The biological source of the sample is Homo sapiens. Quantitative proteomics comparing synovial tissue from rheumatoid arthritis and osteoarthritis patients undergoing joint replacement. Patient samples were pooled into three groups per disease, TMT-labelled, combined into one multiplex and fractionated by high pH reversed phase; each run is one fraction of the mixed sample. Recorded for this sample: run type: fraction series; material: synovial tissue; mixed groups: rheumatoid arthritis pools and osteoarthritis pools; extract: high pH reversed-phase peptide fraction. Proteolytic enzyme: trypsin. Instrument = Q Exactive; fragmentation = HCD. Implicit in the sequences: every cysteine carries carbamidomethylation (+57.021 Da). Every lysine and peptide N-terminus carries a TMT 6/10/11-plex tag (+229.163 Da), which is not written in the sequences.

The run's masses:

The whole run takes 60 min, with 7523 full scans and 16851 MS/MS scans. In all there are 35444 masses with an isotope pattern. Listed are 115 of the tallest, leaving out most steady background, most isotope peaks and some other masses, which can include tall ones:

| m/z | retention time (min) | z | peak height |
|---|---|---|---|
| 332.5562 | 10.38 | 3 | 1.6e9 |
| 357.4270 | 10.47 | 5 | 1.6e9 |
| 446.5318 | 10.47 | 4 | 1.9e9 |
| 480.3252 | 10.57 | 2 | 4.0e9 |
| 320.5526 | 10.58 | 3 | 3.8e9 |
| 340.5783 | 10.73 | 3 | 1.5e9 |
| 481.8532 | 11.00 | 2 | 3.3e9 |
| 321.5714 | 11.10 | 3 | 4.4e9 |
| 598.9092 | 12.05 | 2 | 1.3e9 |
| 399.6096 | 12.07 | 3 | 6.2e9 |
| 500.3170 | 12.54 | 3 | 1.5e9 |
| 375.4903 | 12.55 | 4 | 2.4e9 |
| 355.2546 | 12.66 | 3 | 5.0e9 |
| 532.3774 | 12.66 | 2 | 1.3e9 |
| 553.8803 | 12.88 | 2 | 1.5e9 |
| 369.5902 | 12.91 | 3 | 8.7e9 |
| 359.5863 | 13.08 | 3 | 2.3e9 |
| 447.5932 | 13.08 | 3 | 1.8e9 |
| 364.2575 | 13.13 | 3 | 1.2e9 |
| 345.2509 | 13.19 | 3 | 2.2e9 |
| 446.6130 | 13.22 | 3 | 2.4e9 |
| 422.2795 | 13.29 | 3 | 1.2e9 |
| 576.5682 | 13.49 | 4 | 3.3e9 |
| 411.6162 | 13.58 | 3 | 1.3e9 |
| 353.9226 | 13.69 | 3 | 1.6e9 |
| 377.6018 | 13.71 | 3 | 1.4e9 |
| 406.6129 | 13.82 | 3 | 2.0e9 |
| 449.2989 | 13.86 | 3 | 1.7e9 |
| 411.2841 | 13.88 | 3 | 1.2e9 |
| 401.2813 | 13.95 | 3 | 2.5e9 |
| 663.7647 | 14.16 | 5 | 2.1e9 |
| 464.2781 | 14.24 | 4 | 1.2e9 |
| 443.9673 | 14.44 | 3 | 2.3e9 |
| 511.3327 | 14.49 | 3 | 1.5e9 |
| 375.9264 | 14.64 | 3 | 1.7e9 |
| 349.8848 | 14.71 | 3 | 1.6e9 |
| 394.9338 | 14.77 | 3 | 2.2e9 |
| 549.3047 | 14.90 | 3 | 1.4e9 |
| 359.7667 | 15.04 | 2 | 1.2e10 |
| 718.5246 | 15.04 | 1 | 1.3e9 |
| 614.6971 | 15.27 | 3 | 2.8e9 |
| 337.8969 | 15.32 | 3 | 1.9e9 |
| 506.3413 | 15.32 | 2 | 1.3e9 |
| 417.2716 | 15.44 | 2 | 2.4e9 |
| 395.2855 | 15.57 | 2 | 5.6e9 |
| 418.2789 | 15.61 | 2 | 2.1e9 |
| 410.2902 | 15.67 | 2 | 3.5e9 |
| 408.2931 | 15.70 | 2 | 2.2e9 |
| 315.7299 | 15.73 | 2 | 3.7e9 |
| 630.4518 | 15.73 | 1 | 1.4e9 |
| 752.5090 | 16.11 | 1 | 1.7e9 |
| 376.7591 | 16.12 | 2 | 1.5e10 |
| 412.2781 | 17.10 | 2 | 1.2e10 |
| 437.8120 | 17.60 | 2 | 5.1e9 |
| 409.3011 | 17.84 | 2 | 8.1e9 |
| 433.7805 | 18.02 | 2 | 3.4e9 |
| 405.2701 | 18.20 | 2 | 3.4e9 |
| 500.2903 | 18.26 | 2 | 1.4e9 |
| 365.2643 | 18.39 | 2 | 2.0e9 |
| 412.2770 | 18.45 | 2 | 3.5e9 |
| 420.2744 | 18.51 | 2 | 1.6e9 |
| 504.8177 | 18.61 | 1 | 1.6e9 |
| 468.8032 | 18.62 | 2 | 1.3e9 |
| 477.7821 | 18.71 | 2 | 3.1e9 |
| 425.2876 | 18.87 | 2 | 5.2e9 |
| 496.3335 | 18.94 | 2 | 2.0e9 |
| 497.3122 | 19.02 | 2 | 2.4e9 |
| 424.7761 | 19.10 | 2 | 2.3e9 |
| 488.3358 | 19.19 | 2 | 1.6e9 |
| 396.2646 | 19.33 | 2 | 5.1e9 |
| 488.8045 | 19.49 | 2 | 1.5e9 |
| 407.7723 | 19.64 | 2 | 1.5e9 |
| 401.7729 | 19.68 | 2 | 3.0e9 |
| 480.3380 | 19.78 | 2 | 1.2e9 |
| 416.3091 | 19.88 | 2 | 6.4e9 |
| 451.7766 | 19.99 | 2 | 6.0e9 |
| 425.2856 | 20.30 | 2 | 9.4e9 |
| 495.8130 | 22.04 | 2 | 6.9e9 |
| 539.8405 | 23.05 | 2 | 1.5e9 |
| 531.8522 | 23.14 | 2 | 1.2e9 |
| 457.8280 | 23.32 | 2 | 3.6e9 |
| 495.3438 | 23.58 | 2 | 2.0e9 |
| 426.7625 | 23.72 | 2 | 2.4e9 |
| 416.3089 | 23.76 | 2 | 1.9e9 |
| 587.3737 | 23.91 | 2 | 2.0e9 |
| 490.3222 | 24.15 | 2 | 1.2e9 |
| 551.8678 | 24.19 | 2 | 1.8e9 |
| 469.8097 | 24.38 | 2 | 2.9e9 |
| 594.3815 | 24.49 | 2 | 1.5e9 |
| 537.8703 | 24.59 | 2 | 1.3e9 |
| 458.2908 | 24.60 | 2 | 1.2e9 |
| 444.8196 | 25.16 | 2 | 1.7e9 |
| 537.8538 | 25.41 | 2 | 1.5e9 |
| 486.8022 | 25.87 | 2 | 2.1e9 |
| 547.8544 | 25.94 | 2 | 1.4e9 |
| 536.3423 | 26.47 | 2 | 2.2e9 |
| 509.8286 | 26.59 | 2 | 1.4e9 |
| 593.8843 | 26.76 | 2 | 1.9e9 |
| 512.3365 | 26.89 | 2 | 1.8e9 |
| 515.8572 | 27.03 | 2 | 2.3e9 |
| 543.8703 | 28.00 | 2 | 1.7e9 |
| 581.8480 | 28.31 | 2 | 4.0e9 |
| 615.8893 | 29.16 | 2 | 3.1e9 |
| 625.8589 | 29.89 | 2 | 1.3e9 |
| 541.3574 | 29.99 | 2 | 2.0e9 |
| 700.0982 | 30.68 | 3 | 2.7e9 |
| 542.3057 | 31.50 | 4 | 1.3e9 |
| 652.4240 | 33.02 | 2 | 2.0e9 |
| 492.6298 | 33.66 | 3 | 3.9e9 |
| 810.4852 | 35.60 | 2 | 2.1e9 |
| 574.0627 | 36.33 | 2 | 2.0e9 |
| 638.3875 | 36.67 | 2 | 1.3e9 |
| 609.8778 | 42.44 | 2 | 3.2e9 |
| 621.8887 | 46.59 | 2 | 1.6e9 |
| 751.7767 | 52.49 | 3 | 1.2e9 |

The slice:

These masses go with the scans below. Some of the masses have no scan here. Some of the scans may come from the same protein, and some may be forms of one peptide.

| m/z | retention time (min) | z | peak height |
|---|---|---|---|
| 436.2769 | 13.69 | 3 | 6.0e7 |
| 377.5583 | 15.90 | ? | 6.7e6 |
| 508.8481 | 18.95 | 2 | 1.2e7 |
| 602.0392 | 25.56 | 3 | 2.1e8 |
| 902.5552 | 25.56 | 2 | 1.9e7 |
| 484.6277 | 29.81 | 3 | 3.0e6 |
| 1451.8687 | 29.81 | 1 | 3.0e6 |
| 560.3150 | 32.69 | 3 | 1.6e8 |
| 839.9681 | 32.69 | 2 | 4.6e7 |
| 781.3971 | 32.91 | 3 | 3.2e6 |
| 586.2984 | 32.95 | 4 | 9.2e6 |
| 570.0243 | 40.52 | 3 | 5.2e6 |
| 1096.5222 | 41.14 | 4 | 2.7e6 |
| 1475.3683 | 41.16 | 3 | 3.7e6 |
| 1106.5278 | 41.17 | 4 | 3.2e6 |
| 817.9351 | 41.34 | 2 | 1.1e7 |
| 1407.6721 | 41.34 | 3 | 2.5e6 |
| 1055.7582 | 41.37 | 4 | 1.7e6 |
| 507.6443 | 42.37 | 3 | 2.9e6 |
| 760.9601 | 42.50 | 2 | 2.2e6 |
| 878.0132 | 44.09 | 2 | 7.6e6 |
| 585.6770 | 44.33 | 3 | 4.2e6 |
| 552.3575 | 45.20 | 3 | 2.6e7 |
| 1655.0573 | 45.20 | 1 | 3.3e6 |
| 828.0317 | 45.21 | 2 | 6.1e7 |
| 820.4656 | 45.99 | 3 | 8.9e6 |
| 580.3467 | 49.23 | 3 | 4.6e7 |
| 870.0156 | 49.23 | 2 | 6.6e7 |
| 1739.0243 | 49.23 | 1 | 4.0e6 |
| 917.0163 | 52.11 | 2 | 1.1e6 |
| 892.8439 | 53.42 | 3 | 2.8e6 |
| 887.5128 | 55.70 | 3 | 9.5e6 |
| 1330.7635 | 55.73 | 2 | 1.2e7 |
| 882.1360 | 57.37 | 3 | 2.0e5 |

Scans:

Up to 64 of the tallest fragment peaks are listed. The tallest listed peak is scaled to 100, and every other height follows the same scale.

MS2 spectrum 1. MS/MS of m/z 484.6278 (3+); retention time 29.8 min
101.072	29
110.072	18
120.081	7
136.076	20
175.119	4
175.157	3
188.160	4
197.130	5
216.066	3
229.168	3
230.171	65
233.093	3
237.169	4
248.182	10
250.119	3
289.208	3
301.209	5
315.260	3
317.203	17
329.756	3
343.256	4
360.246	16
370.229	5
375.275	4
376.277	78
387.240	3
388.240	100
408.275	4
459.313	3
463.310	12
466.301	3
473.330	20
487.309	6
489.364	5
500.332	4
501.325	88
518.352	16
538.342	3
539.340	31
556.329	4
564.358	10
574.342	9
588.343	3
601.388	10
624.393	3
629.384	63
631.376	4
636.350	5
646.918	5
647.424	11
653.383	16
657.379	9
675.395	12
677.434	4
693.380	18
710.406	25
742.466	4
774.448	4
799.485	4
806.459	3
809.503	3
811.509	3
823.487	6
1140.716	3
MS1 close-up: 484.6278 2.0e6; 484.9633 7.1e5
Labelled peaks:
| m/z | ion |
|---|---|
| 376.277 | y1+ +K |
| 539.340 | y2+ +Y |
| 653.383 | y3+ +N |
| 710.406 | y4+ +G |
| 823.487 | y5+ +L |
| 317.203 | b1+ +S |
| 388.240 | b2+ +A |
| 501.325 | b3+ +I |
| 629.384 | b4+ +Q |
| 742.466 | b5+ +L |
| 799.485 | b6+ +G |
| 693.380 | y4-NH3+ |
| 806.459 | y5-NH3+ |
| 370.229 | b2-H2O+ |
| 289.208 | a1+ |
| 360.246 | a2+ |
| 473.330 | a3+ |
| 601.388 | a4+ |
| 101.072 | immonium Q |
| 136.076 | immonium Y |
| 230.171 | tag ion |
Sequence: SAIQLGNYK, 0.99

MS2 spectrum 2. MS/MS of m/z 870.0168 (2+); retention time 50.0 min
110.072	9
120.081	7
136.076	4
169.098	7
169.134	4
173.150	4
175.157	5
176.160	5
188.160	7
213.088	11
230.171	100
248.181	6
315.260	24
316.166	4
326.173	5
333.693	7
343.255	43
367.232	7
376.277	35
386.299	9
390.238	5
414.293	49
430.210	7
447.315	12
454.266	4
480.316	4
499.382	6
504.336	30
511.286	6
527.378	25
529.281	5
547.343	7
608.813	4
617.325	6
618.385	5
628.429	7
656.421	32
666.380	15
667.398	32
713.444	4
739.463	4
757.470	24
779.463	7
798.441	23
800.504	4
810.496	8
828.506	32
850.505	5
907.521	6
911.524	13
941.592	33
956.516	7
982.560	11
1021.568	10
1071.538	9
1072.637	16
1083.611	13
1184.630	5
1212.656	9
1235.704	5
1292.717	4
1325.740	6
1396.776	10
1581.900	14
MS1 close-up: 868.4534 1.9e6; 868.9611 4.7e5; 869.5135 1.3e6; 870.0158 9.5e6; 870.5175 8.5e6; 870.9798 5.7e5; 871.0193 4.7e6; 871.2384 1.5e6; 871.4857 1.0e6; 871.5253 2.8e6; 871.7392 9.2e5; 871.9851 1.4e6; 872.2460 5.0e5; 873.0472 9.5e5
Labelled peaks:
| m/z | ion |
|---|---|
| 376.277 | y1+ +K |
| 447.315 | y2+ +A |
| 504.336 | y3+ +G |
| 667.398 | y4+ +Y |
| 798.441 | y5+ +M |
| 911.524 | y6+ +L |
| 982.560 | y7+ +A |
| 1083.611 | y8+ +T |
| 1212.656 | y9+ +E |
| 1325.740 | y10+ +L |
| 1396.776 | y11+ +A |
| 343.255 | b1+ +L |
| 414.293 | b2+ +A |
| 527.378 | b3+ +L |
| 656.421 | b4+ +E |
| 757.470 | b5+ +T |
| 828.506 | b6+ +A |
| 941.592 | b7+ +L |
| 1072.637 | b8+ +M |
| 1235.704 | b9+ +Y |
| 1292.717 | b10+ +G |
| 739.463 | b5-H2O+ |
| 810.496 | b6-H2O+ |
| 315.260 | a1+ |
| 386.299 | a2+ |
| 499.382 | a3+ |
| 628.429 | a4+ |
| 136.076 | immonium Y |
| 230.171 | tag ion |
Sequence: LALETALMYGAK, 0.99

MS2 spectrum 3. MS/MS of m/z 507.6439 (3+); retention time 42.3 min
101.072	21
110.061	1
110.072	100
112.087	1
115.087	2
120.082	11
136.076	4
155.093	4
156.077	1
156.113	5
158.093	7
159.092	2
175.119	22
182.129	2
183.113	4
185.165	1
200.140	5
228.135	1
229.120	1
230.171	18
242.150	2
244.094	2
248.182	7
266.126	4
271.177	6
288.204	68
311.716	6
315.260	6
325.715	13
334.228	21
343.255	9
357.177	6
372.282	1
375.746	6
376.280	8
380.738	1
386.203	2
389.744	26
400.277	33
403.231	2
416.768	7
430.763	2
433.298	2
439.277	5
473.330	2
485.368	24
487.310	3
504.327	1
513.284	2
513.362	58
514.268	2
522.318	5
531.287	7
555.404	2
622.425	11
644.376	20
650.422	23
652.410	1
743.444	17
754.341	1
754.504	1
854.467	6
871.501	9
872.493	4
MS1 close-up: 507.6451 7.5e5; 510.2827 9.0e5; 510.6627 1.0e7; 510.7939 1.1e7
Labelled peaks:
| m/z | ion |
|---|---|
| 175.119 | y1+ +R |
| 288.204 | y2+ +L |
| 403.231 | y3+ +D |
| 531.287 | y4+ +Q |
| 644.376 | y5+ +L |
| 743.444 | y6+ +V |
| 871.501 | y7+ +Q |
| 343.255 | b1+ +L |
| 400.277 | b2+ +G |
| 513.362 | b3+ +L |
| 650.422 | b4+ +H |
| 325.715 | b4++ |
| 389.744 | b5++ +Q |
| 439.277 | b6++ +V |
| 158.093 | y1-NH3+ |
| 271.177 | y2-NH3+ |
| 386.203 | y3-NH3+ |
| 513.284 | y4-H2O+ |
| 514.268 | y4-NH3+ |
| 380.738 | b5-H2O++ |
| 430.763 | b6-NH3++ |
| 487.310 | b7-NH3++ |
| 315.260 | a1+ |
| 372.282 | a2+ |
| 485.368 | a3+ |
| 622.425 | a4+ |
| 200.140 | int QV-CO |
| 228.135 | int QV |
| 229.120 | int DL |
| 242.150 | int LQ |
| 244.094 | int QD |
| 266.126 | int HQ |
| 357.177 | int LQD |
| 101.072 | immonium Q |
| 110.072 | immonium H |
| 112.087 | immonium R-NH3 |
| 230.171 | tag ion |
Sequence: LGLHQVLQDLR, 0.99

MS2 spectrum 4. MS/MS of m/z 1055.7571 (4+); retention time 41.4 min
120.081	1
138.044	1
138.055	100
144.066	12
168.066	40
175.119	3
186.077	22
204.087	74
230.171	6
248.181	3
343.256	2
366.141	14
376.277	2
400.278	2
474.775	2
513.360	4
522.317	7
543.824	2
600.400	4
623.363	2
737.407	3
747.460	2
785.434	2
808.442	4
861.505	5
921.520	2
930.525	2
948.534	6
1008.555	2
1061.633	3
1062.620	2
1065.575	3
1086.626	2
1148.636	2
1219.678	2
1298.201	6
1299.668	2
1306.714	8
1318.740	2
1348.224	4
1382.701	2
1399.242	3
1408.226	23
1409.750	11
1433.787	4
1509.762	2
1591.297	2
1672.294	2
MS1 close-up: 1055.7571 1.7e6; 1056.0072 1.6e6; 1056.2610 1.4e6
Labelled peaks:
| m/z | ion |
|---|---|
| 175.119 | y1+ +R |
| 522.317 | y4+ +PHL |
| 623.363 | y5+ +T |
| 737.407 | y6+ +N |
| 808.442 | y7+ +A |
| 921.520 | y8+ +L |
| 1008.555 | y9+ +S |
| 1065.575 | y10+ +G |
| 343.256 | b1+ +L |
| 400.278 | b2+ +G |
| 513.360 | b3+ +L |
| 600.400 | b4+ +S |
| 747.460 | b5+ +F |
| 861.505 | b6+ +N |
| 948.534 | b7+ +S |
| 1061.633 | b8+ +I |
| 1148.636 | b9+ +S |
| 1219.678 | b10+ +A |
| 1318.740 | b11+ +V |
| 1433.787 | b12+ +D |
| 930.525 | b7-H2O+ |
| 138.055 | ox HexNAc fragment |
| 144.066 | ox HexNAc fragment |
| 168.066 | ox HexNAc-2H2O |
| 186.077 | ox HexNAc-H2O |
| 204.087 | ox HexNAc |
| 366.141 | ox HexHexNAc |
| 1306.714 | Y0++ |
| 1408.226 | Y1++ |
| 1509.762 | Y2++ |
| 120.081 | immonium F |
| 230.171 | tag ion |
Sequence: LGLSFNSISAVDNGSLANTPHLR carrying about 1607 Da of N-glycan of unsettled composition, taking the precursor as the M+1 isotope peak, 0.90

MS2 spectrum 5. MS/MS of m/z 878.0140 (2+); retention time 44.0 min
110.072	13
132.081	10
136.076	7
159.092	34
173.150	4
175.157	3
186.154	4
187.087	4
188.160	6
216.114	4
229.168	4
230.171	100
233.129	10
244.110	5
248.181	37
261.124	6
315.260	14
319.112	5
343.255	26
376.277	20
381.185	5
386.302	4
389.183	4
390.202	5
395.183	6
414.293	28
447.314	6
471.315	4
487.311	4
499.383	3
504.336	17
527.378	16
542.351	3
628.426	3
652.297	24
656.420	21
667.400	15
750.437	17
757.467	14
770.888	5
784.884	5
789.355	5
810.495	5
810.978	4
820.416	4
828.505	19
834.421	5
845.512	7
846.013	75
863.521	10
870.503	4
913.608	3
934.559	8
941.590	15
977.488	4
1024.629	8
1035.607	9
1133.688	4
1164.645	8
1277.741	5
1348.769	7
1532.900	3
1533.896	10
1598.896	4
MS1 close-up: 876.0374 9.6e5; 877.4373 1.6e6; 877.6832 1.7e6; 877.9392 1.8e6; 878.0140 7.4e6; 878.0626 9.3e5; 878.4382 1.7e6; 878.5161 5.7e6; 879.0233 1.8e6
Compared with scan 2, the neutral mass is about 15.99 Da heavier. The peaks in common include scan 2's b4+, b5+, b6+, b7+, y1+, y2+, y3+ and y4+.
Labelled peaks:
| m/z | ion |
|---|---|
| 376.277 | y1+ +K |
| 447.314 | y2+ +A |
| 504.336 | y3+ +G |
| 667.400 | y4+ +Y |
| 343.255 | b1+ +L |
| 414.293 | b2+ +A |
| 527.378 | b3+ +L |
| 656.420 | b4+ +E |
| 757.467 | b5+ +T |
| 828.505 | b6+ +A |
| 941.590 | b7+ +L |
| 487.311 | y3-NH3+ |
| 750.437 | y5-CH4SO+ |
| 863.521 | y6-CH4SO+ |
| 934.559 | y7-CH4SO+ |
| 1035.607 | y8-CH4SO+ |
| 1164.645 | y9-CH4SO+ |
| 1277.741 | y10-CH4SO+ |
| 1348.769 | y11-CH4SO+ |
| 810.495 | b6-H2O+ |
| 1024.629 | b8-CH4SO+ |
| 315.260 | a1+ |
| 386.302 | a2+ |
| 499.383 | a3+ |
| 628.426 | a4+ |
| 846.013 | p-CH4SO++ |
| 136.076 | immonium Y |
| 230.171 | tag ion |
Sequence: LALETALM[Oxidation]YGAK, 0.99

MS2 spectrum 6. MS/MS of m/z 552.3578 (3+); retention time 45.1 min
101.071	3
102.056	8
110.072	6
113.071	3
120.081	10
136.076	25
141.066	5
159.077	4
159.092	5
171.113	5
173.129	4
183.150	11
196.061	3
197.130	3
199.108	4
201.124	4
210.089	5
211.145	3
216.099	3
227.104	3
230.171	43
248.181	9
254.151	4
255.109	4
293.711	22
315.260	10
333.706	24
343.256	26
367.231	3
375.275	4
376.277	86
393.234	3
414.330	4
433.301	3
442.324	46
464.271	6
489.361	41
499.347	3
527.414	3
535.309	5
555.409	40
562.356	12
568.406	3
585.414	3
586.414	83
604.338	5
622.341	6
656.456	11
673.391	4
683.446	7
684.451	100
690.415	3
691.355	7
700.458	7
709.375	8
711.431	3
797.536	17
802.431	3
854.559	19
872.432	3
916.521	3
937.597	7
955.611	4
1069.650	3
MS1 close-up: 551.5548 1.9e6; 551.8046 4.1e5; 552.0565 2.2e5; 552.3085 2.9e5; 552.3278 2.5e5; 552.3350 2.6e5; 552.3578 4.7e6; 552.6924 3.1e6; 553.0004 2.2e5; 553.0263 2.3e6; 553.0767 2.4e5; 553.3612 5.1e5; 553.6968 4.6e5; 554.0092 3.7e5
Labelled peaks:
| m/z | ion |
|---|---|
| 376.277 | y1+ +K |
| 489.361 | y2+ +L |
| 586.414 | y3+ +P |
| 293.711 | y3++ |
| 700.458 | y4+ +N |
| 343.256 | b1+ +I |
| 442.324 | b2+ +V |
| 555.409 | b3+ +I |
| 684.451 | b4+ +E |
| 797.536 | b5+ +L |
| 854.559 | b6+ +G |
| 955.611 | b7+ +T |
| 1069.650 | b8+ +N |
| 568.406 | y3-H2O+ |
| 937.597 | b7-H2O+ |
| 315.260 | a1+ |
| 414.330 | a2+ |
| 527.414 | a3+ |
| 656.456 | a4+ |
| 141.066 | int GT-H2O |
| 159.077 | int GT |
| 171.113 | int LG |
| 183.150 | int PL-CO |
| 211.145 | int PL |
| 216.099 | int TN |
| 102.056 | immonium E |
| 230.171 | tag ion |
Sequence: IVIELGTNPLK, 0.99

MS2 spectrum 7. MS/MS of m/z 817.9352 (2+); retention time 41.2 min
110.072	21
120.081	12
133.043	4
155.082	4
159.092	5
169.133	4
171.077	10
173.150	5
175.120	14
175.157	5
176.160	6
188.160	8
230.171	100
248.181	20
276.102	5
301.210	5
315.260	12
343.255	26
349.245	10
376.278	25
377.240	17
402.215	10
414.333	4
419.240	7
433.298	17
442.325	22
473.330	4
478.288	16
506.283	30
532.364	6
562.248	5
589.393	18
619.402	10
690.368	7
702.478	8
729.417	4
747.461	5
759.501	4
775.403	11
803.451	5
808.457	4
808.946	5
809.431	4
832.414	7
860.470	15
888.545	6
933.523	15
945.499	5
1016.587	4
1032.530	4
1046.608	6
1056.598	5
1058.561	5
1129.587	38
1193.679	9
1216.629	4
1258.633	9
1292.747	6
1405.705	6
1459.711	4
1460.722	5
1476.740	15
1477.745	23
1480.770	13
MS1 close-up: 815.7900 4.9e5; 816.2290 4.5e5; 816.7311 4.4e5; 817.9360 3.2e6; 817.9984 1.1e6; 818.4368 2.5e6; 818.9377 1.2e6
Labelled peaks:
| m/z | ion |
|---|---|
| 175.120 | y1+ +R |
| 419.240 | y3+ +PF |
| 775.403 | y6+ +PVC |
| 832.414 | y7+ +G |
| 945.499 | y8+ +L |
| 1032.530 | y9+ +S |
| 1129.587 | y10+ +P |
| 1258.633 | y11+ +E |
| 377.240 | b1+ +F |
| 506.283 | b2+ +E |
| 690.368 | b4+ +PS |
| 803.451 | b5+ +L |
| 860.470 | b6+ +G |
| 1056.598 | b8+ +PV |
| 1216.629 | b9+ +C |
| 402.215 | y3-NH3+ |
| 562.248 | y4-NH3+ |
| 349.245 | a1+ |
| 478.288 | a2+ |
| 809.431 | p-NH3++ |
| 120.081 | immonium F |
| 133.043 | immonium C(cam) |
| 230.171 | tag ion |
Sequence: FEPSLGPVCPFR, 0.99

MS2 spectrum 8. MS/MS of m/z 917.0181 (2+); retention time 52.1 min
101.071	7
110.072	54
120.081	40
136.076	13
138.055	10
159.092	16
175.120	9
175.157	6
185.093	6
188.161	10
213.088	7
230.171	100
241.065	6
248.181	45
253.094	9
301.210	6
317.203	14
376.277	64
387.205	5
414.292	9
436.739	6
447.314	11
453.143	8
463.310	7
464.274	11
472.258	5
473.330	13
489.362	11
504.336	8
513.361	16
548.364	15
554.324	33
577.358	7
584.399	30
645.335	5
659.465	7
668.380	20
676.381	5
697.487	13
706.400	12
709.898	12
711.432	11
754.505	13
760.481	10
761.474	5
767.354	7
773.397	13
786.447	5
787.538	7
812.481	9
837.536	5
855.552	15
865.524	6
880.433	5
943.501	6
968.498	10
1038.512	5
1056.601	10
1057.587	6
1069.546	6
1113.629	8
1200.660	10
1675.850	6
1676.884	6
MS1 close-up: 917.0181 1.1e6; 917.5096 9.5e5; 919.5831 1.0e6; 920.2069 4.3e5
Labelled peaks:
| m/z | ion |
|---|---|
| 376.277 | y1+ +K |
| 504.336 | y2+ +Q |
| 317.203 | b1+ +S |
| 464.274 | b2+ +F |
| 577.358 | b3+ +I |
| 706.400 | b4+ +E |
| 968.498 | b6+ +FD |
| 1069.546 | b7+ +T |
| 676.381 | y9-H2O++ |
| 101.071 | immonium Q |
| 120.081 | immonium F |
| 230.171 | tag ion |
Sequence: SFIEFDTFIQK, 0.99

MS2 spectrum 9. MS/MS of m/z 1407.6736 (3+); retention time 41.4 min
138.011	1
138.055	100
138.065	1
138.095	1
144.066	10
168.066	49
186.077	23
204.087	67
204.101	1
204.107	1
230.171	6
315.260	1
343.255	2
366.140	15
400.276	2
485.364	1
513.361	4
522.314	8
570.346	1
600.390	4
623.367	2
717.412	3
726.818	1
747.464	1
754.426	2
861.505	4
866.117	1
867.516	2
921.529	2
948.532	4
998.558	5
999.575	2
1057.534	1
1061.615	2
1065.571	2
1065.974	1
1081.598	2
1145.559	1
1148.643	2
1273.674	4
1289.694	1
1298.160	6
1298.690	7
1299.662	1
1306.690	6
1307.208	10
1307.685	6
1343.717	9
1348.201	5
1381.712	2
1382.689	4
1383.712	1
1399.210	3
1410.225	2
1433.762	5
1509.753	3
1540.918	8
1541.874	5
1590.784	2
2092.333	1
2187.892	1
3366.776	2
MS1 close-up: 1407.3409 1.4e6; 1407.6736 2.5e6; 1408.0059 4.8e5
Labelled peaks:
| m/z | ion |
|---|---|
| 522.314 | y4+ |
| 623.367 | y5+ +T |
| 921.529 | y8+ +LAN |
| 1065.571 | y10+ +GS |
| 343.255 | b1+ +L |
| 400.276 | b2+ +G |
| 513.361 | b3+ +L |
| 600.390 | b4+ +S |
| 747.464 | b5+ +F |
| 861.505 | b6+ +N |
| 948.532 | b7+ +S |
| 1061.615 | b8+ +I |
| 1148.643 | b9+ +S |
| 1433.762 | b12+ +AVD |
| 315.260 | a1+ |
| 485.364 | a3+ |
| 138.055 | ox HexNAc fragment |
| 144.066 | ox HexNAc fragment |
| 168.066 | ox HexNAc-2H2O |
| 186.077 | ox HexNAc-H2O |
| 204.087 | ox HexNAc |
| 366.140 | ox HexHexNAc |
| 1306.690 | Y0++ |
| 1590.784 | Y3++ |
| 230.171 | tag ion |
Sequence: LGLSFNSISAVDNGSLANTPHLR with an N-glycan of about 1607 Da, composition not settled, taking the precursor as the M+2 isotope peak, 0.90

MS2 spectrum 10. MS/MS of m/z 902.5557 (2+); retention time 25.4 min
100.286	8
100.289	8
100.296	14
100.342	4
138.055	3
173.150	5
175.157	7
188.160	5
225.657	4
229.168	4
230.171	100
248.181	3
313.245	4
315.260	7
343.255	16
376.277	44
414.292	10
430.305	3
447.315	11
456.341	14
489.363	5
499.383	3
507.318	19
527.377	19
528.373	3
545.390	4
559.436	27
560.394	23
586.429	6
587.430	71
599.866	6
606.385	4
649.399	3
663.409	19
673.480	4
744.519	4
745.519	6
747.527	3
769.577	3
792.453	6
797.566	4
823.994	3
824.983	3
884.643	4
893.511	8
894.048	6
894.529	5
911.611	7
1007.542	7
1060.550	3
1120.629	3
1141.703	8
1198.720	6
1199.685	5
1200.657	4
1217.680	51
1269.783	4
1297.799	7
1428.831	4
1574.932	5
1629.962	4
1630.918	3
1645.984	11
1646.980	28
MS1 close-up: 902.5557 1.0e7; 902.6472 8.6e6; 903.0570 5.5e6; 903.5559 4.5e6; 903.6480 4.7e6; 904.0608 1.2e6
Labelled peaks:
| m/z | ion |
|---|---|
| 376.277 | y1+ +K |
| 507.318 | y2+ +M |
| 606.385 | y3+ +V |
| 663.409 | y4+ +G |
| 792.453 | y5+ +E |
| 1007.542 | y7+ +NT |
| 1120.629 | y8+ +L |
| 1217.680 | y9+ +P |
| 587.430 | b1+ +K |
| 797.566 | b3+ +PL |
| 911.611 | b4+ +N |
| 1141.703 | b6+ +TE |
| 1198.720 | b7+ +G |
| 599.866 | b7++ |
| 1297.799 | b8+ +V |
| 649.399 | b8++ |
| 1428.831 | b9+ +M |
| 1200.657 | y9-NH3+ |
| 559.436 | a1+ |
| 769.577 | a3+ |
| 894.048 | p-NH3++ |
| 230.171 | tag ion |
Sequence: KPLNTEGVMK, 0.99

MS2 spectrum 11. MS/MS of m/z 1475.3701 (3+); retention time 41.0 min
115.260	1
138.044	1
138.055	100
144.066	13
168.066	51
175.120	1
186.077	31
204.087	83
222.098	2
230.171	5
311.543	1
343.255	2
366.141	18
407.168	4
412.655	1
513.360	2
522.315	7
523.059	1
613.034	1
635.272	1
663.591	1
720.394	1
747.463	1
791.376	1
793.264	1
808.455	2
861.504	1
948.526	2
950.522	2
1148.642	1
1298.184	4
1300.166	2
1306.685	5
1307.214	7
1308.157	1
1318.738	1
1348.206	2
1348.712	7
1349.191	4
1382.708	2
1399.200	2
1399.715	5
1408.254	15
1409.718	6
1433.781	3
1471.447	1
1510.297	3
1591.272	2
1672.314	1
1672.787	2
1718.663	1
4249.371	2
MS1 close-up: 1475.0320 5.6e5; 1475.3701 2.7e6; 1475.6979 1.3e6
Labelled peaks:
| m/z | ion |
|---|---|
| 175.120 | y1+ +R |
| 522.315 | y4+ +PHL |
| 808.455 | y7+ +ANT |
| 343.255 | b1+ +L |
| 513.360 | b3+ +GL |
| 747.463 | b5+ +SF |
| 861.504 | b6+ +N |
| 948.526 | b7+ +S |
| 1148.642 | b9+ +IS |
| 1318.738 | b11+ +AV |
| 1433.781 | b12+ +D |
| 138.055 | ox HexNAc fragment |
| 144.066 | ox HexNAc fragment |
| 168.066 | ox HexNAc-2H2O |
| 186.077 | ox HexNAc-H2O |
| 204.087 | ox HexNAc |
| 366.141 | ox HexHexNAc |
| 1306.685 | Y0++ |
| 1408.254 | Y1++ |
| 230.171 | tag ion |
Sequence: LGLSFNSISAVDNGSLANTPHLR, glycosylated (about 1810 Da of glycan, composition uncertain), taking the precursor as the M+2 isotope peak, 0.90

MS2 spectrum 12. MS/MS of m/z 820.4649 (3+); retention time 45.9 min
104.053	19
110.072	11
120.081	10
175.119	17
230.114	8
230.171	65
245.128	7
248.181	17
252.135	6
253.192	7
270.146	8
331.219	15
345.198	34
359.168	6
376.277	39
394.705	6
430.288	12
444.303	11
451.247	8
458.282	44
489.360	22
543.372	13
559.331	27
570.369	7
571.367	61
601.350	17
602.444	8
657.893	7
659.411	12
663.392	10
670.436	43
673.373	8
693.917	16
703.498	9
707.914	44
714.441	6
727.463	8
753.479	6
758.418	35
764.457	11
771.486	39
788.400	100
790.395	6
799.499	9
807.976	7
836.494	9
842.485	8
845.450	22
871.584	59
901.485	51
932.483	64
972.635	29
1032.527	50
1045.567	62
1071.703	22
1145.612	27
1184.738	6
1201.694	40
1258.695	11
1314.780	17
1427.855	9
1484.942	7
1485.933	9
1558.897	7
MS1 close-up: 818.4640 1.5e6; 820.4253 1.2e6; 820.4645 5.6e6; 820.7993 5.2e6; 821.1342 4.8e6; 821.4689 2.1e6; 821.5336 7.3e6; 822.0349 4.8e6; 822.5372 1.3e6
Labelled peaks: -
Sequence: none found

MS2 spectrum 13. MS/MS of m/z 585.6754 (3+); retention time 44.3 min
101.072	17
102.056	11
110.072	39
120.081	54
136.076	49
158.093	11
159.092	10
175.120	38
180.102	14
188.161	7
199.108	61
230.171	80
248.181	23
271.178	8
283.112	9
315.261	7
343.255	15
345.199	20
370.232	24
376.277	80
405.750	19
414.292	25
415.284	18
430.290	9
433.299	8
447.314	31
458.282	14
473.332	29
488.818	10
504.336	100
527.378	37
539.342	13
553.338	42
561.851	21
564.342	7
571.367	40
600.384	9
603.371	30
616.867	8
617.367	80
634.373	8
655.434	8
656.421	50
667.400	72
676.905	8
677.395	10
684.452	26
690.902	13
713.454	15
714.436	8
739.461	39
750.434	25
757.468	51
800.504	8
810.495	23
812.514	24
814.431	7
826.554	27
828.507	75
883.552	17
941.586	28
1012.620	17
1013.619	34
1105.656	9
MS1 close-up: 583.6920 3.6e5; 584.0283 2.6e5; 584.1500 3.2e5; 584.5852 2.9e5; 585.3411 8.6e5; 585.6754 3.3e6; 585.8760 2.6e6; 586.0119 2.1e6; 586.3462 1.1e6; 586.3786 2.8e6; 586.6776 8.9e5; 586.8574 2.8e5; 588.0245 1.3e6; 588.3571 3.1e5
The same neutral mass as scan 5, at another charge and at about the same time. Recurring here: that scan's b4+, b5+, b6+, b7+, y1+, y2+, y3+ and y4+.
Labelled peaks:
| m/z | ion |
|---|---|
| 376.277 | y1+ +K |
| 447.314 | y2+ +A |
| 504.336 | y3+ +G |
| 667.400 | y4+ +Y |
| 814.431 | y5+ +M[Oxidation] |
| 343.255 | b1+ +L |
| 414.292 | b2+ +A |
| 527.378 | b3+ +L |
| 656.421 | b4+ +E |
| 757.468 | b5+ +T |
| 828.507 | b6+ +A |
| 941.586 | b7+ +L |
| 430.290 | y2-NH3+ |
| 750.434 | y5-CH4SO+ |
| 739.461 | b5-H2O+ |
| 810.495 | b6-H2O+ |
| 315.261 | a1+ |
| 564.342 | p-CH4SO+++ |
| 102.056 | immonium E |
| 136.076 | immonium Y |
| 230.171 | tag ion |
Sequence: LALETALM[Oxidation]YGAK, 0.99
Probable co-eluting peptide: DLLLQALR/2 at m/z 585.88, with y1+ 175.120, b2+ 458.282, b3+ 571.367, y5+ 600.384, b4+ 684.452, b5+ 812.514, y7+ 826.554, b6+ 883.552

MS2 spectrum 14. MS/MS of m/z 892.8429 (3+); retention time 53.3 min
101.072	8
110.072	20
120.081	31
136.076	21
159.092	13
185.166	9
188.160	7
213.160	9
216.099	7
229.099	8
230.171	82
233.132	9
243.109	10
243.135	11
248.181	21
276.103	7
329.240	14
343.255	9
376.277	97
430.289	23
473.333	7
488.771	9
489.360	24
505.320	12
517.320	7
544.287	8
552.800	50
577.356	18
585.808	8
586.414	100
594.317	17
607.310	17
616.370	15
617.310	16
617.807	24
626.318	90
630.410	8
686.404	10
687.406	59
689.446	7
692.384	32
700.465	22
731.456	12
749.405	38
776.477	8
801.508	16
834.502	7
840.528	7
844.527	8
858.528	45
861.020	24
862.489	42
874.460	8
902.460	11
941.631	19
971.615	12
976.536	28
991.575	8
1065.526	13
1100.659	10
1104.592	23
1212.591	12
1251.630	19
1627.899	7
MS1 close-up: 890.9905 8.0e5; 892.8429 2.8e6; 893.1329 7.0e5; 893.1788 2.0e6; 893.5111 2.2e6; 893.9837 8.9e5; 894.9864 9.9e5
Against scan 6, the neutral mass is about 1021.46 Da heavier. Shared peaks include scan 6's y1+, y2+, y3+ and y4+.
Labelled peaks:
| m/z | ion |
|---|---|
| 376.277 | y1+ +K |
| 489.360 | y2+ +L |
| 586.414 | y3+ +P |
| 700.465 | y4+ +N |
| 801.508 | y5+ +T |
| 858.528 | y6+ +G |
| 971.615 | y7+ +L |
| 1100.659 | y8+ +E |
| 329.240 | b1+ +V |
| 430.289 | b2+ +T |
| 577.356 | b3+ +F |
| 692.384 | b4+ +N[Deamidated] |
| 749.405 | b5+ +G |
| 862.489 | b6+ +L |
| 976.536 | b7+ +N |
| 1104.592 | b8+ +Q |
| 1251.630 | b9+ +M[Oxidation] |
| 185.166 | int IV-CO |
| 213.160 | int IV |
| 216.099 | int TN |
| 243.109 | int NQ |
| 243.135 | int IE |
| 276.103 | int QM[Oxidation] |
| 101.072 | immonium Q |
| 120.081 | immonium F |
| 230.171 | tag ion |
Sequence: VTFN[Deamidated]GLNQM[Oxidation]IVIELGTNPLK, 0.99

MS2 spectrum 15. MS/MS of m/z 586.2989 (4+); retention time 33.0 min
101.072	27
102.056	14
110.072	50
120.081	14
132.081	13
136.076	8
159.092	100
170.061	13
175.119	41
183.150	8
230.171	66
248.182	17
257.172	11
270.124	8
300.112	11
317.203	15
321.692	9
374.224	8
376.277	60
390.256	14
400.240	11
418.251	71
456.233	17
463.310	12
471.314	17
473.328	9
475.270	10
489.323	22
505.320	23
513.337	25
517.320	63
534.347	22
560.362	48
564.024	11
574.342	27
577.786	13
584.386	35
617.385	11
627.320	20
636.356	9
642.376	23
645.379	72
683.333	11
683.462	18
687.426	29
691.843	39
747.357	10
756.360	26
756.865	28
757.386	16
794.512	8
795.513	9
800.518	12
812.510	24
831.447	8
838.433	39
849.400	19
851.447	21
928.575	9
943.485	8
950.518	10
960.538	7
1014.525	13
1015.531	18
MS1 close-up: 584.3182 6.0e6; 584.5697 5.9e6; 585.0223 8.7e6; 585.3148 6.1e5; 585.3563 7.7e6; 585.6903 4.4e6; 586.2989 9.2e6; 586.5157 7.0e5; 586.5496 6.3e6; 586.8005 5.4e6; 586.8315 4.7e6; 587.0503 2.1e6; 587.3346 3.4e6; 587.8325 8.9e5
Labelled peaks:
| m/z | ion |
|---|---|
| 175.119 | y1+ +R |
| 456.233 | y4+ +SGH |
| 838.433 | y7+ +PWV |
| 577.786 | y9++ +CR |
| 627.320 | y10++ +V |
| 691.843 | y11++ +E |
| 756.360 | y12++ +E |
| 849.400 | y13++ +W |
| 317.203 | b1+ +S |
| 418.251 | b2+ +T |
| 517.320 | b3+ +V |
| 645.379 | b4+ +Q |
| 683.333 | y11-NH3++ |
| 747.357 | y12-H2O++ |
| 400.240 | b2-H2O+ |
| 390.256 | a2+ |
| 489.323 | a3+ |
| 617.385 | a4+ |
| 101.072 | immonium Q |
| 102.056 | immonium E |
| 110.072 | immonium H |
| 159.092 | immonium W |
| 230.171 | tag ion |
| 756.865 | y12++ M+1 |
Sequence: STVQWEEVCRPWVSGHR, 0.99

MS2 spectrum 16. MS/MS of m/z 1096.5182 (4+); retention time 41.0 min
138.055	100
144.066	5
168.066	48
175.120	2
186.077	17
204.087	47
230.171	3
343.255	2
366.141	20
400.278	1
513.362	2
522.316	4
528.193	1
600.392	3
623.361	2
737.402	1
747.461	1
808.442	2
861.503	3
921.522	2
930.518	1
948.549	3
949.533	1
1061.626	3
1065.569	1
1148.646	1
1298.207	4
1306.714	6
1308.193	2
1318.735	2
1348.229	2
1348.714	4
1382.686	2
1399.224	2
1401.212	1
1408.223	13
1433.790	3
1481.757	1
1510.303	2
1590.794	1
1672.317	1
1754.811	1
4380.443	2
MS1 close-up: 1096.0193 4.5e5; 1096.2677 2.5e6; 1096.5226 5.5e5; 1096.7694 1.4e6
Labelled peaks:
| m/z | ion |
|---|---|
| 175.120 | y1+ +R |
| 522.316 | y4+ +PHL |
| 623.361 | y5+ +T |
| 737.402 | y6+ +N |
| 808.442 | y7+ +A |
| 921.522 | y8+ +L |
| 1065.569 | y10+ +GS |
| 343.255 | b1+ +L |
| 400.278 | b2+ +G |
| 513.362 | b3+ +L |
| 600.392 | b4+ +S |
| 747.461 | b5+ +F |
| 861.503 | b6+ +N |
| 948.549 | b7+ +S |
| 1061.626 | b8+ +I |
| 1148.646 | b9+ +S |
| 1318.735 | b11+ +AV |
| 1433.790 | b12+ +D |
| 930.518 | b7-H2O+ |
| 138.055 | ox HexNAc fragment |
| 144.066 | ox HexNAc fragment |
| 168.066 | ox HexNAc-2H2O |
| 186.077 | ox HexNAc-H2O |
| 204.087 | ox HexNAc |
| 366.141 | ox HexHexNAc |
| 528.193 | ox Hex2HexNAc |
| 1306.714 | Y0++ |
| 1408.223 | Y1++ |
| 1590.794 | Y3++ |
| 230.171 | tag ion |
Sequence: LGLSFNSISAVDNGSLANTPHLR, glycosylated (about 1769 Da of glycan, composition uncertain), taking the precursor as the M+2 isotope peak, 0.90

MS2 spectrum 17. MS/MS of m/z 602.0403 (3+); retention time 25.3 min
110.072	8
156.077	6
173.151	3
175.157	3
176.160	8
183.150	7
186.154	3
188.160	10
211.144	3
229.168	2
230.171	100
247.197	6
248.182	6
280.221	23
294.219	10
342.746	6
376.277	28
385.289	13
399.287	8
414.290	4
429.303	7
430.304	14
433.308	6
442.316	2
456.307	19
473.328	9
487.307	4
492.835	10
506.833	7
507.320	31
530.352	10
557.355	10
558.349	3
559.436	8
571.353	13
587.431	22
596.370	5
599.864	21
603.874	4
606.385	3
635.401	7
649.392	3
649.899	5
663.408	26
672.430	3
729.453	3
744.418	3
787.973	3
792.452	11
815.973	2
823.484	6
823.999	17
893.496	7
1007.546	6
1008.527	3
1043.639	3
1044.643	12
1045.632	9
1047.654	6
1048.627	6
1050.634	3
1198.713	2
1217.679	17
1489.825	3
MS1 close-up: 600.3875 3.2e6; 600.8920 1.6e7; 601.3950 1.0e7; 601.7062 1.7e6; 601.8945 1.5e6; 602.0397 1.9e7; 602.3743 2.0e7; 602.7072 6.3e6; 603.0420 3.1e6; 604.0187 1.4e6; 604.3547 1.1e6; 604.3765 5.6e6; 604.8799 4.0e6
Same neutral mass as scan 10, at another charge and at about the same time. The peaks in common include scan 10's b8++, y1+, y2+, y3+, y4+, y5+, y7+ and y9+.
Labelled peaks:
| m/z | ion |
|---|---|
| 376.277 | y1+ +K |
| 507.320 | y2+ +M |
| 606.385 | y3+ +V |
| 663.408 | y4+ +G |
| 792.452 | y5+ +E |
| 893.496 | y6+ +T |
| 1007.546 | y7+ +N |
| 1217.679 | y9+ +PL |
| 587.431 | b1+ +K |
| 294.219 | b1++ |
| 342.746 | b2++ +P |
| 399.287 | b3++ +L |
| 456.307 | b4++ +N |
| 506.833 | b5++ +T |
| 571.353 | b6++ +E |
| 1198.713 | b7+ +G |
| 599.864 | b7++ |
| 649.392 | b8++ +V |
| 559.436 | a1+ |
| 596.370 | p-NH3+++ |
| 230.171 | tag ion |
Sequence: KPLNTEGVMK, 0.99

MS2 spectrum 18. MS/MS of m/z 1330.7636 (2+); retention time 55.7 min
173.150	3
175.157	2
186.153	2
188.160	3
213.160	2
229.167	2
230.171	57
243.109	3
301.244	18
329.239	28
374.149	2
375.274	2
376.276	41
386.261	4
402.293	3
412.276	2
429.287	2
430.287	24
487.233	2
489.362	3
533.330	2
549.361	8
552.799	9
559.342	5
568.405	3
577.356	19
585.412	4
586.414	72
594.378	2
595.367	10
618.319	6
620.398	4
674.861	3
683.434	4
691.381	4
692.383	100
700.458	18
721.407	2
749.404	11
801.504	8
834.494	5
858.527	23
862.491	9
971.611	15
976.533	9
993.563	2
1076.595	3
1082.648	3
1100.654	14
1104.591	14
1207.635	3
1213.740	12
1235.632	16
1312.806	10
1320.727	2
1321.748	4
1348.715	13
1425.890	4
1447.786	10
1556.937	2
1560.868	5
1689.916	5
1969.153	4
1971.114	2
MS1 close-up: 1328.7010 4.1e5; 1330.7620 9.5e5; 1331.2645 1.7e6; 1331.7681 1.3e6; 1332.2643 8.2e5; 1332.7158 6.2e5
Against scan 14, the neutral mass is about 15.99 Da lighter. Recurring here: scan 14's y1+, y2+, y3+, y4+, y5+, y6+, y7+ and y8+. Shifted by that mass: that scan's b9+ to 1235.632.
Labelled peaks:
| m/z | ion |
|---|---|
| 376.276 | y1+ +K |
| 489.362 | y2+ +L |
| 586.414 | y3+ +P |
| 700.458 | y4+ +N |
| 801.504 | y5+ +T |
| 858.527 | y6+ +G |
| 971.611 | y7+ +L |
| 1100.654 | y8+ +E |
| 1213.740 | y9+ +I |
| 1312.806 | y10+ +V |
| 1425.890 | y11+ +I |
| 1556.937 | y12+ +M |
| 1969.153 | y16+ |
| 329.239 | b1+ +V |
| 430.287 | b2+ +T |
| 577.356 | b3+ +F |
| 692.383 | b4+ +N[Deamidated] |
| 749.404 | b5+ +G |
| 862.491 | b6+ +L |
| 976.533 | b7+ +N |
| 1104.591 | b8+ +Q |
| 1235.632 | b9+ +M |
| 1348.715 | b10+ +I |
| 1447.786 | b11+ +V |
| 1560.868 | b12+ +I |
| 1689.916 | b13+ +E |
| 568.405 | y3-H2O+ |
| 683.434 | y4-NH3+ |
| 1082.648 | y8-H2O+ |
| 412.276 | b2-H2O+ |
| 559.342 | b3-H2O+ |
| 301.244 | a1+ |
| 402.293 | a2+ |
| 549.361 | a3+ |
| 721.407 | a5+ |
| 834.494 | a6+ |
| 1076.595 | a8+ |
| 1207.635 | a9+ |
| 1320.727 | a10+ |
| 1321.748 | p-H2O++ |
| 213.160 | int IV |
| 243.109 | int NQ |
| 374.149 | int NQM |
| 487.233 | int LNQM |
| 230.171 | tag ion |
Sequence: VTFN[Deamidated]GLNQMIVIELGTNPLK, 0.99

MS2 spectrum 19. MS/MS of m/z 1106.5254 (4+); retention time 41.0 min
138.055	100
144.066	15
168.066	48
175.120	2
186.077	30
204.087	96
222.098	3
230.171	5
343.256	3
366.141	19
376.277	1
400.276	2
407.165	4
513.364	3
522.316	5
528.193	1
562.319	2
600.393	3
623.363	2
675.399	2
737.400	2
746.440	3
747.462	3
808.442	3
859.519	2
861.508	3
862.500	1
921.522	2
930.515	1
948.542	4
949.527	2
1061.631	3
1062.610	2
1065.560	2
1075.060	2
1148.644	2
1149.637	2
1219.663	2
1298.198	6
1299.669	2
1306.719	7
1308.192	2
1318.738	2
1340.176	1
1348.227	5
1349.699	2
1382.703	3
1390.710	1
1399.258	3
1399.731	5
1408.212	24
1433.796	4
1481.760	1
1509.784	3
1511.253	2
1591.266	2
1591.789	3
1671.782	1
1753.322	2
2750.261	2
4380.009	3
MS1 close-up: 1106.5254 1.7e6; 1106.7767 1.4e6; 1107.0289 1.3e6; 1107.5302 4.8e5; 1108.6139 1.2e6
Labelled peaks:
| m/z | ion |
|---|---|
| 175.120 | y1+ +R |
| 522.316 | y4+ +PHL |
| 623.363 | y5+ +T |
| 737.400 | y6+ +N |
| 808.442 | y7+ +A |
| 921.522 | y8+ +L |
| 1065.560 | y10+ +GS |
| 343.256 | b1+ +L |
| 400.276 | b2+ +G |
| 513.364 | b3+ +L |
| 600.393 | b4+ +S |
| 747.462 | b5+ +F |
| 861.508 | b6+ +N |
| 948.542 | b7+ +S |
| 1061.631 | b8+ +I |
| 1148.644 | b9+ +S |
| 1318.738 | b11+ +AV |
| 1433.796 | b12+ +D |
| 1219.663 | b22++ |
| 930.515 | b7-H2O+ |
| 138.055 | ox HexNAc fragment |
| 144.066 | ox HexNAc fragment |
| 168.066 | ox HexNAc-2H2O |
| 186.077 | ox HexNAc-H2O |
| 204.087 | ox HexNAc |
| 366.141 | ox HexHexNAc |
| 528.193 | ox Hex2HexNAc |
| 1306.719 | Y0++ |
| 1509.784 | Y2++ |
| 230.171 | tag ion |
Sequence: LGLSFNSISAVDNGSLANTPHLR with an N-glycan of about 1810 Da, composition not settled, taking the precursor as the M+1 isotope peak, 0.90

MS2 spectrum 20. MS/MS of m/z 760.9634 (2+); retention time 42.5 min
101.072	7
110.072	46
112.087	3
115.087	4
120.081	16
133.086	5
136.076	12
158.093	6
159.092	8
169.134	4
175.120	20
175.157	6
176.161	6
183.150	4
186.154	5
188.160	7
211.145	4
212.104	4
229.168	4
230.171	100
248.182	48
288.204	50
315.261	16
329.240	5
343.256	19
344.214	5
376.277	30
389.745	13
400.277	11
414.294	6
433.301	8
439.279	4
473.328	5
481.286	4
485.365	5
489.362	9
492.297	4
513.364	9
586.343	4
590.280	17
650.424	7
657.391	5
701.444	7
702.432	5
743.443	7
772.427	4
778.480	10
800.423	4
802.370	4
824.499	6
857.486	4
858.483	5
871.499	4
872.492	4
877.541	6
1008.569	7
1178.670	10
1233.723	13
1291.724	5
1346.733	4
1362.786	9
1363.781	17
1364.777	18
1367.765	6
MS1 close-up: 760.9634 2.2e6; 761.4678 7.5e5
Same neutral mass as scan 3, in a different charge state and at about the same time. Recurring here: that scan's b3+, b4+, b5++, b6++, y1+, y2+, y6+ and y7+.
Labelled peaks:
| m/z | ion |
|---|---|
| 175.120 | y1+ +R |
| 288.204 | y2+ +L |
| 743.443 | y6+ |
| 871.499 | y7+ +Q |
| 1008.569 | y8+ +H |
| 1178.670 | y10+ +GL |
| 343.256 | b1+ +L |
| 400.277 | b2+ +G |
| 513.364 | b3+ +L |
| 650.424 | b4+ +H |
| 778.480 | b5+ +Q |
| 389.745 | b5++ |
| 877.541 | b6+ +V |
| 439.279 | b6++ |
| 1233.723 | b9+ +LQD |
| 158.093 | y1-NH3+ |
| 315.261 | a1+ |
| 485.365 | a3+ |
| 101.072 | immonium Q |
| 110.072 | immonium H |
| 112.087 | immonium R-NH3 |
| 230.171 | tag ion |
Sequence: LGLHQVLQDLR, 0.99

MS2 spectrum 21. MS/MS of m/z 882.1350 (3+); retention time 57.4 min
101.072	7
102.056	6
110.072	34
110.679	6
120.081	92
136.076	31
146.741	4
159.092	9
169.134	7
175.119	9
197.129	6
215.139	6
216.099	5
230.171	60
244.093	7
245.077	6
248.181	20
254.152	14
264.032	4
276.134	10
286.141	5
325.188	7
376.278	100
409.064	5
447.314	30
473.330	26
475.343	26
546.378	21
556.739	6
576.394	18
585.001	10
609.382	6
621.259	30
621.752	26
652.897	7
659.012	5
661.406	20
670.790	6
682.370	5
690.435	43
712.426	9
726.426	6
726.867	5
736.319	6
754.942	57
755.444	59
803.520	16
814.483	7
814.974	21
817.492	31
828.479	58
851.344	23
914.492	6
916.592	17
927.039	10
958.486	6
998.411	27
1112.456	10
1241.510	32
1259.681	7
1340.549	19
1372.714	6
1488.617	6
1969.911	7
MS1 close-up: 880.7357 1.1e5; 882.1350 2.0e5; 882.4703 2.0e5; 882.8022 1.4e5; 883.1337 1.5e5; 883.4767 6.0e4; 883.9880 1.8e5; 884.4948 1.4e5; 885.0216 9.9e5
Labelled peaks:
| m/z | ion |
|---|---|
| 376.278 | y1+ +K |
| 475.343 | y2+ +V |
| 576.394 | y3+ +T |
| 690.435 | y4+ +N |
| 803.520 | y5+ +L |
| 916.592 | y6+ +L |
| 736.319 | b4+ |
| 851.344 | b5+ +D |
| 998.411 | b6+ +F |
| 1112.456 | b7+ +N |
| 1241.510 | b8+ +E |
| 1340.549 | b9+ +V |
| 814.974 | y12-H2O++ |
| 101.072 | immonium Q |
| 102.056 | immonium E |
| 120.081 | immonium F |
| 230.171 | tag ion |
Sequence: MEMDDFNEVFQILLNTVK, 0.99

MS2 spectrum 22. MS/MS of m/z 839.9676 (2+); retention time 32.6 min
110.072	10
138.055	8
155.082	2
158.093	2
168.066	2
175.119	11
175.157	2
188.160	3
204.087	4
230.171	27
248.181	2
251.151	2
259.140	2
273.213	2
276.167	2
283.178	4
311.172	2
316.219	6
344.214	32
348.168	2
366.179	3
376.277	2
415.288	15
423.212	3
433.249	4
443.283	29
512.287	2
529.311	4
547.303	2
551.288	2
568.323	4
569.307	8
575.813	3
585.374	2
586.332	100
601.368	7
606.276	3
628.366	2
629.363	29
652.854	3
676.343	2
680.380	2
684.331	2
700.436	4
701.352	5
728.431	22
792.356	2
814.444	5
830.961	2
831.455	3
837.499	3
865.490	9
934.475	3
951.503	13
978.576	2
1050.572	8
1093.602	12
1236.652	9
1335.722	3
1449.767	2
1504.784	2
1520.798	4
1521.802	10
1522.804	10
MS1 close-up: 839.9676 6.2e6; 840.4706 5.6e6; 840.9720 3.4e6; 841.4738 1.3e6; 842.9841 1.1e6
Labelled peaks:
| m/z | ion |
|---|---|
| 175.119 | y1+ +R |
| 276.167 | y2+ +T |
| 529.311 | y5+ +PGV |
| 586.332 | y6+ +G |
| 814.444 | y8+ +LD |
| 951.503 | y9+ +H |
| 1050.572 | y10+ +V |
| 1236.652 | y11+ +W |
| 1335.722 | y12+ +V |
| 344.214 | b1+ +N |
| 443.283 | b2+ +V |
| 629.363 | b3+ +W |
| 728.431 | b4+ +V |
| 865.490 | b5+ +H |
| 978.576 | b6+ +L |
| 1093.602 | b7+ +D |
| 547.303 | b7++ |
| 575.813 | b8++ +G |
| 652.854 | b10++ +PG |
| 158.093 | y1-NH3+ |
| 259.140 | y2-NH3+ |
| 512.287 | y5-NH3+ |
| 568.323 | y6-H2O+ |
| 569.307 | y6-NH3+ |
| 684.331 | y7-NH3+ |
| 934.475 | y9-NH3+ |
| 316.219 | a1+ |
| 415.288 | a2+ |
| 601.368 | a3+ |
| 700.436 | a4+ |
| 837.499 | a5+ |
| 830.961 | p-H2O++ |
| 831.455 | p-NH3++ |
| 155.082 | int GP |
| 251.151 | int HL |
| 311.172 | int GPGV |
| 366.179 | int HLD |
| 423.212 | int WVH |
| 110.072 | immonium H |
| 230.171 | tag ion |
Sequence: NVWVHLDGPGVTR, 0.99

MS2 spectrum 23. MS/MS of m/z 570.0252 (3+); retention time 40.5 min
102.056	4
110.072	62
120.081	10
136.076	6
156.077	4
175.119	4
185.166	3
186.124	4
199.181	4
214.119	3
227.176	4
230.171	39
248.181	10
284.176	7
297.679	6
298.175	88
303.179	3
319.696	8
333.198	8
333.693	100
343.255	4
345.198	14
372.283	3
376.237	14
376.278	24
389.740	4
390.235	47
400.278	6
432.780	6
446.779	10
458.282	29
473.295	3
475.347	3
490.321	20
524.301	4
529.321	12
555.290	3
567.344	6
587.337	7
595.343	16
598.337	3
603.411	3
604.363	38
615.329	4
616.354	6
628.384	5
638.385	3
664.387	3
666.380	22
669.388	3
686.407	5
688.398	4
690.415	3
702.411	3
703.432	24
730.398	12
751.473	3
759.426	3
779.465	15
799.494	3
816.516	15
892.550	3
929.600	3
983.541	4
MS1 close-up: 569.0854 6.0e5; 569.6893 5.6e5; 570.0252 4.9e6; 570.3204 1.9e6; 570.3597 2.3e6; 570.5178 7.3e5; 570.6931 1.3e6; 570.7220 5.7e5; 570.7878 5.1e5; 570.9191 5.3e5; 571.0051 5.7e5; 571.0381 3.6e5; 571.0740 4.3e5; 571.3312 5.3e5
Labelled peaks:
| m/z | ion |
|---|---|
| 376.278 | y1+ +K |
| 490.321 | y2+ +N |
| 604.363 | y3+ +N |
| 703.432 | y4+ +V |
| 816.516 | y5+ +L |
| 929.600 | y6+ +I |
| 345.198 | b1+ +N[Deamidated] |
| 458.282 | b2+ +L |
| 595.343 | b3+ +H |
| 298.175 | b3++ |
| 666.380 | b4+ +A |
| 333.693 | b4++ |
| 779.465 | b5+ +L |
| 390.235 | b5++ |
| 892.550 | b6+ +I |
| 446.779 | b6++ |
| 473.295 | y2-NH3+ |
| 587.337 | y3-NH3+ |
| 686.407 | y4-NH3+ |
| 799.494 | y5-NH3+ |
| 567.344 | a3+ |
| 638.385 | a4+ |
| 751.473 | a5+ |
| 186.124 | int VN-CO |
| 199.181 | int LI-CO |
| 214.119 | int VN |
| 227.176 | int LI |
| 110.072 | immonium H |
| 230.171 | tag ion |
Sequence: N[Deamidated]LHALILVNNK, 0.99

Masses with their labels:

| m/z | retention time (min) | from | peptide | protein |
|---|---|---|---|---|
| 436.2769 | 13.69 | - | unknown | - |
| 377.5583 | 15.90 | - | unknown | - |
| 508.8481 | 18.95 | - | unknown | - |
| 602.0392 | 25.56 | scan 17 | KPLNTEGVMK | F13A1 |
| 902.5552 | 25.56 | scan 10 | KPLNTEGVMK | F13A1 |
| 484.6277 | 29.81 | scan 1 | SAIQLGNYK | DCN |
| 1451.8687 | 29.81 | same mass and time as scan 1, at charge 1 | SAIQLGNYK | DCN |
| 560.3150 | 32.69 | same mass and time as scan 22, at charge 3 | NVWVHLDGPGVTR | F13A1 |
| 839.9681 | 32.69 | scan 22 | NVWVHLDGPGVTR | F13A1 |
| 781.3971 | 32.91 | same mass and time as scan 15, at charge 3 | STVQWEEVCRPWVSGHR | F13A1 |
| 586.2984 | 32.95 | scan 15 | STVQWEEVCRPWVSGHR | F13A1 |
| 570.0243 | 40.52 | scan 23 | N[Deamidated]LHALILVNNK | DCN |
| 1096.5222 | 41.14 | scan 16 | LGLSFNSISAVDNGSLANTPHLR, glycosylated (about 1769 Da of glycan, composition uncertain), taking the precursor as the M+2 isotope peak | DCN |
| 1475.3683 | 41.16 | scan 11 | LGLSFNSISAVDNGSLANTPHLR plus an N-glycan near 1810 Da; its composition is open, taking the precursor as the M+2 isotope peak | DCN |
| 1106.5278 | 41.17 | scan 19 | LGLSFNSISAVDNGSLANTPHLR, glycosylated (about 1810 Da of glycan, composition uncertain), taking the precursor as the M+1 isotope peak | DCN |
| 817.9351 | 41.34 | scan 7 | FEPSLGPVCPFR | DCN |
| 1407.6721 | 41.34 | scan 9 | LGLSFNSISAVDNGSLANTPHLR, glycosylated (about 1607 Da of glycan, composition uncertain), taking the precursor as the M+2 isotope peak | DCN |
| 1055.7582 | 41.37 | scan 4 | LGLSFNSISAVDNGSLANTPHLR carrying about 1607 Da of N-glycan of unsettled composition, taking the precursor as the M+1 isotope peak | DCN |
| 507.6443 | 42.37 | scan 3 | LGLHQVLQDLR | DIAPH1 |
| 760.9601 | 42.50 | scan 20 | LGLHQVLQDLR | DIAPH1 |
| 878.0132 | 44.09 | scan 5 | LALETALM[Oxidation]YGAK | F13A1 |
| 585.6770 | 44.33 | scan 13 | LALETALM[Oxidation]YGAK | F13A1 |
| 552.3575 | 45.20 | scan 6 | IVIELGTNPLK | DCN |
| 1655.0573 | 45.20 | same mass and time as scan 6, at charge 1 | IVIELGTNPLK | DCN |
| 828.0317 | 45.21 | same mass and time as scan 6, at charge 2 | IVIELGTNPLK | DCN |
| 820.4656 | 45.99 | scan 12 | unknown | - |
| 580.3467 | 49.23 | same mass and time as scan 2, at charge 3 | LALETALMYGAK | F13A1 |
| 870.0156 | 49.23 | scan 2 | LALETALMYGAK | F13A1 |
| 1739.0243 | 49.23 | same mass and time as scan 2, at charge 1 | LALETALMYGAK | F13A1 |
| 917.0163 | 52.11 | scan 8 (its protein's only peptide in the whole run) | SFIEFDTFIQK | SEC22B (rests on one peptide) |
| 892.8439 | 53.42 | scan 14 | VTFN[Deamidated]GLNQM[Oxidation]IVIELGTNPLK | DCN |
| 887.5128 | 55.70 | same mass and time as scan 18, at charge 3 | VTFN[Deamidated]GLNQMIVIELGTNPLK | DCN |
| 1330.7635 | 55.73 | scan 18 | VTFN[Deamidated]GLNQMIVIELGTNPLK | DCN |
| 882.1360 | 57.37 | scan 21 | MEMDDFNEVFQILLNTVK | DIAPH1 |

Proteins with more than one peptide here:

- Scans 1, 4, 6, 7, 9, 11, 14, 16, 18, 19 and 23: 6 peptides of Decorin (DCN, P07585). These scans cover residues 46-57, 106-116, 168-187, 250-272 and 351-359 of its 359 residues.
- Scans 2, 5, 10, 13, 15, 17 and 22: 4 peptides of Coagulation factor XIII A chain (F13A1, P00488). These scans cover residues 493-514, 663-675 and 688-704 of its 732 residues.
- Scans 3, 20 and 21: 2 peptides of Protein diaphanous homolog 1 (DIAPH1, O60610). These scans cover residues 341-351 and 385-402 of its 1272 residues.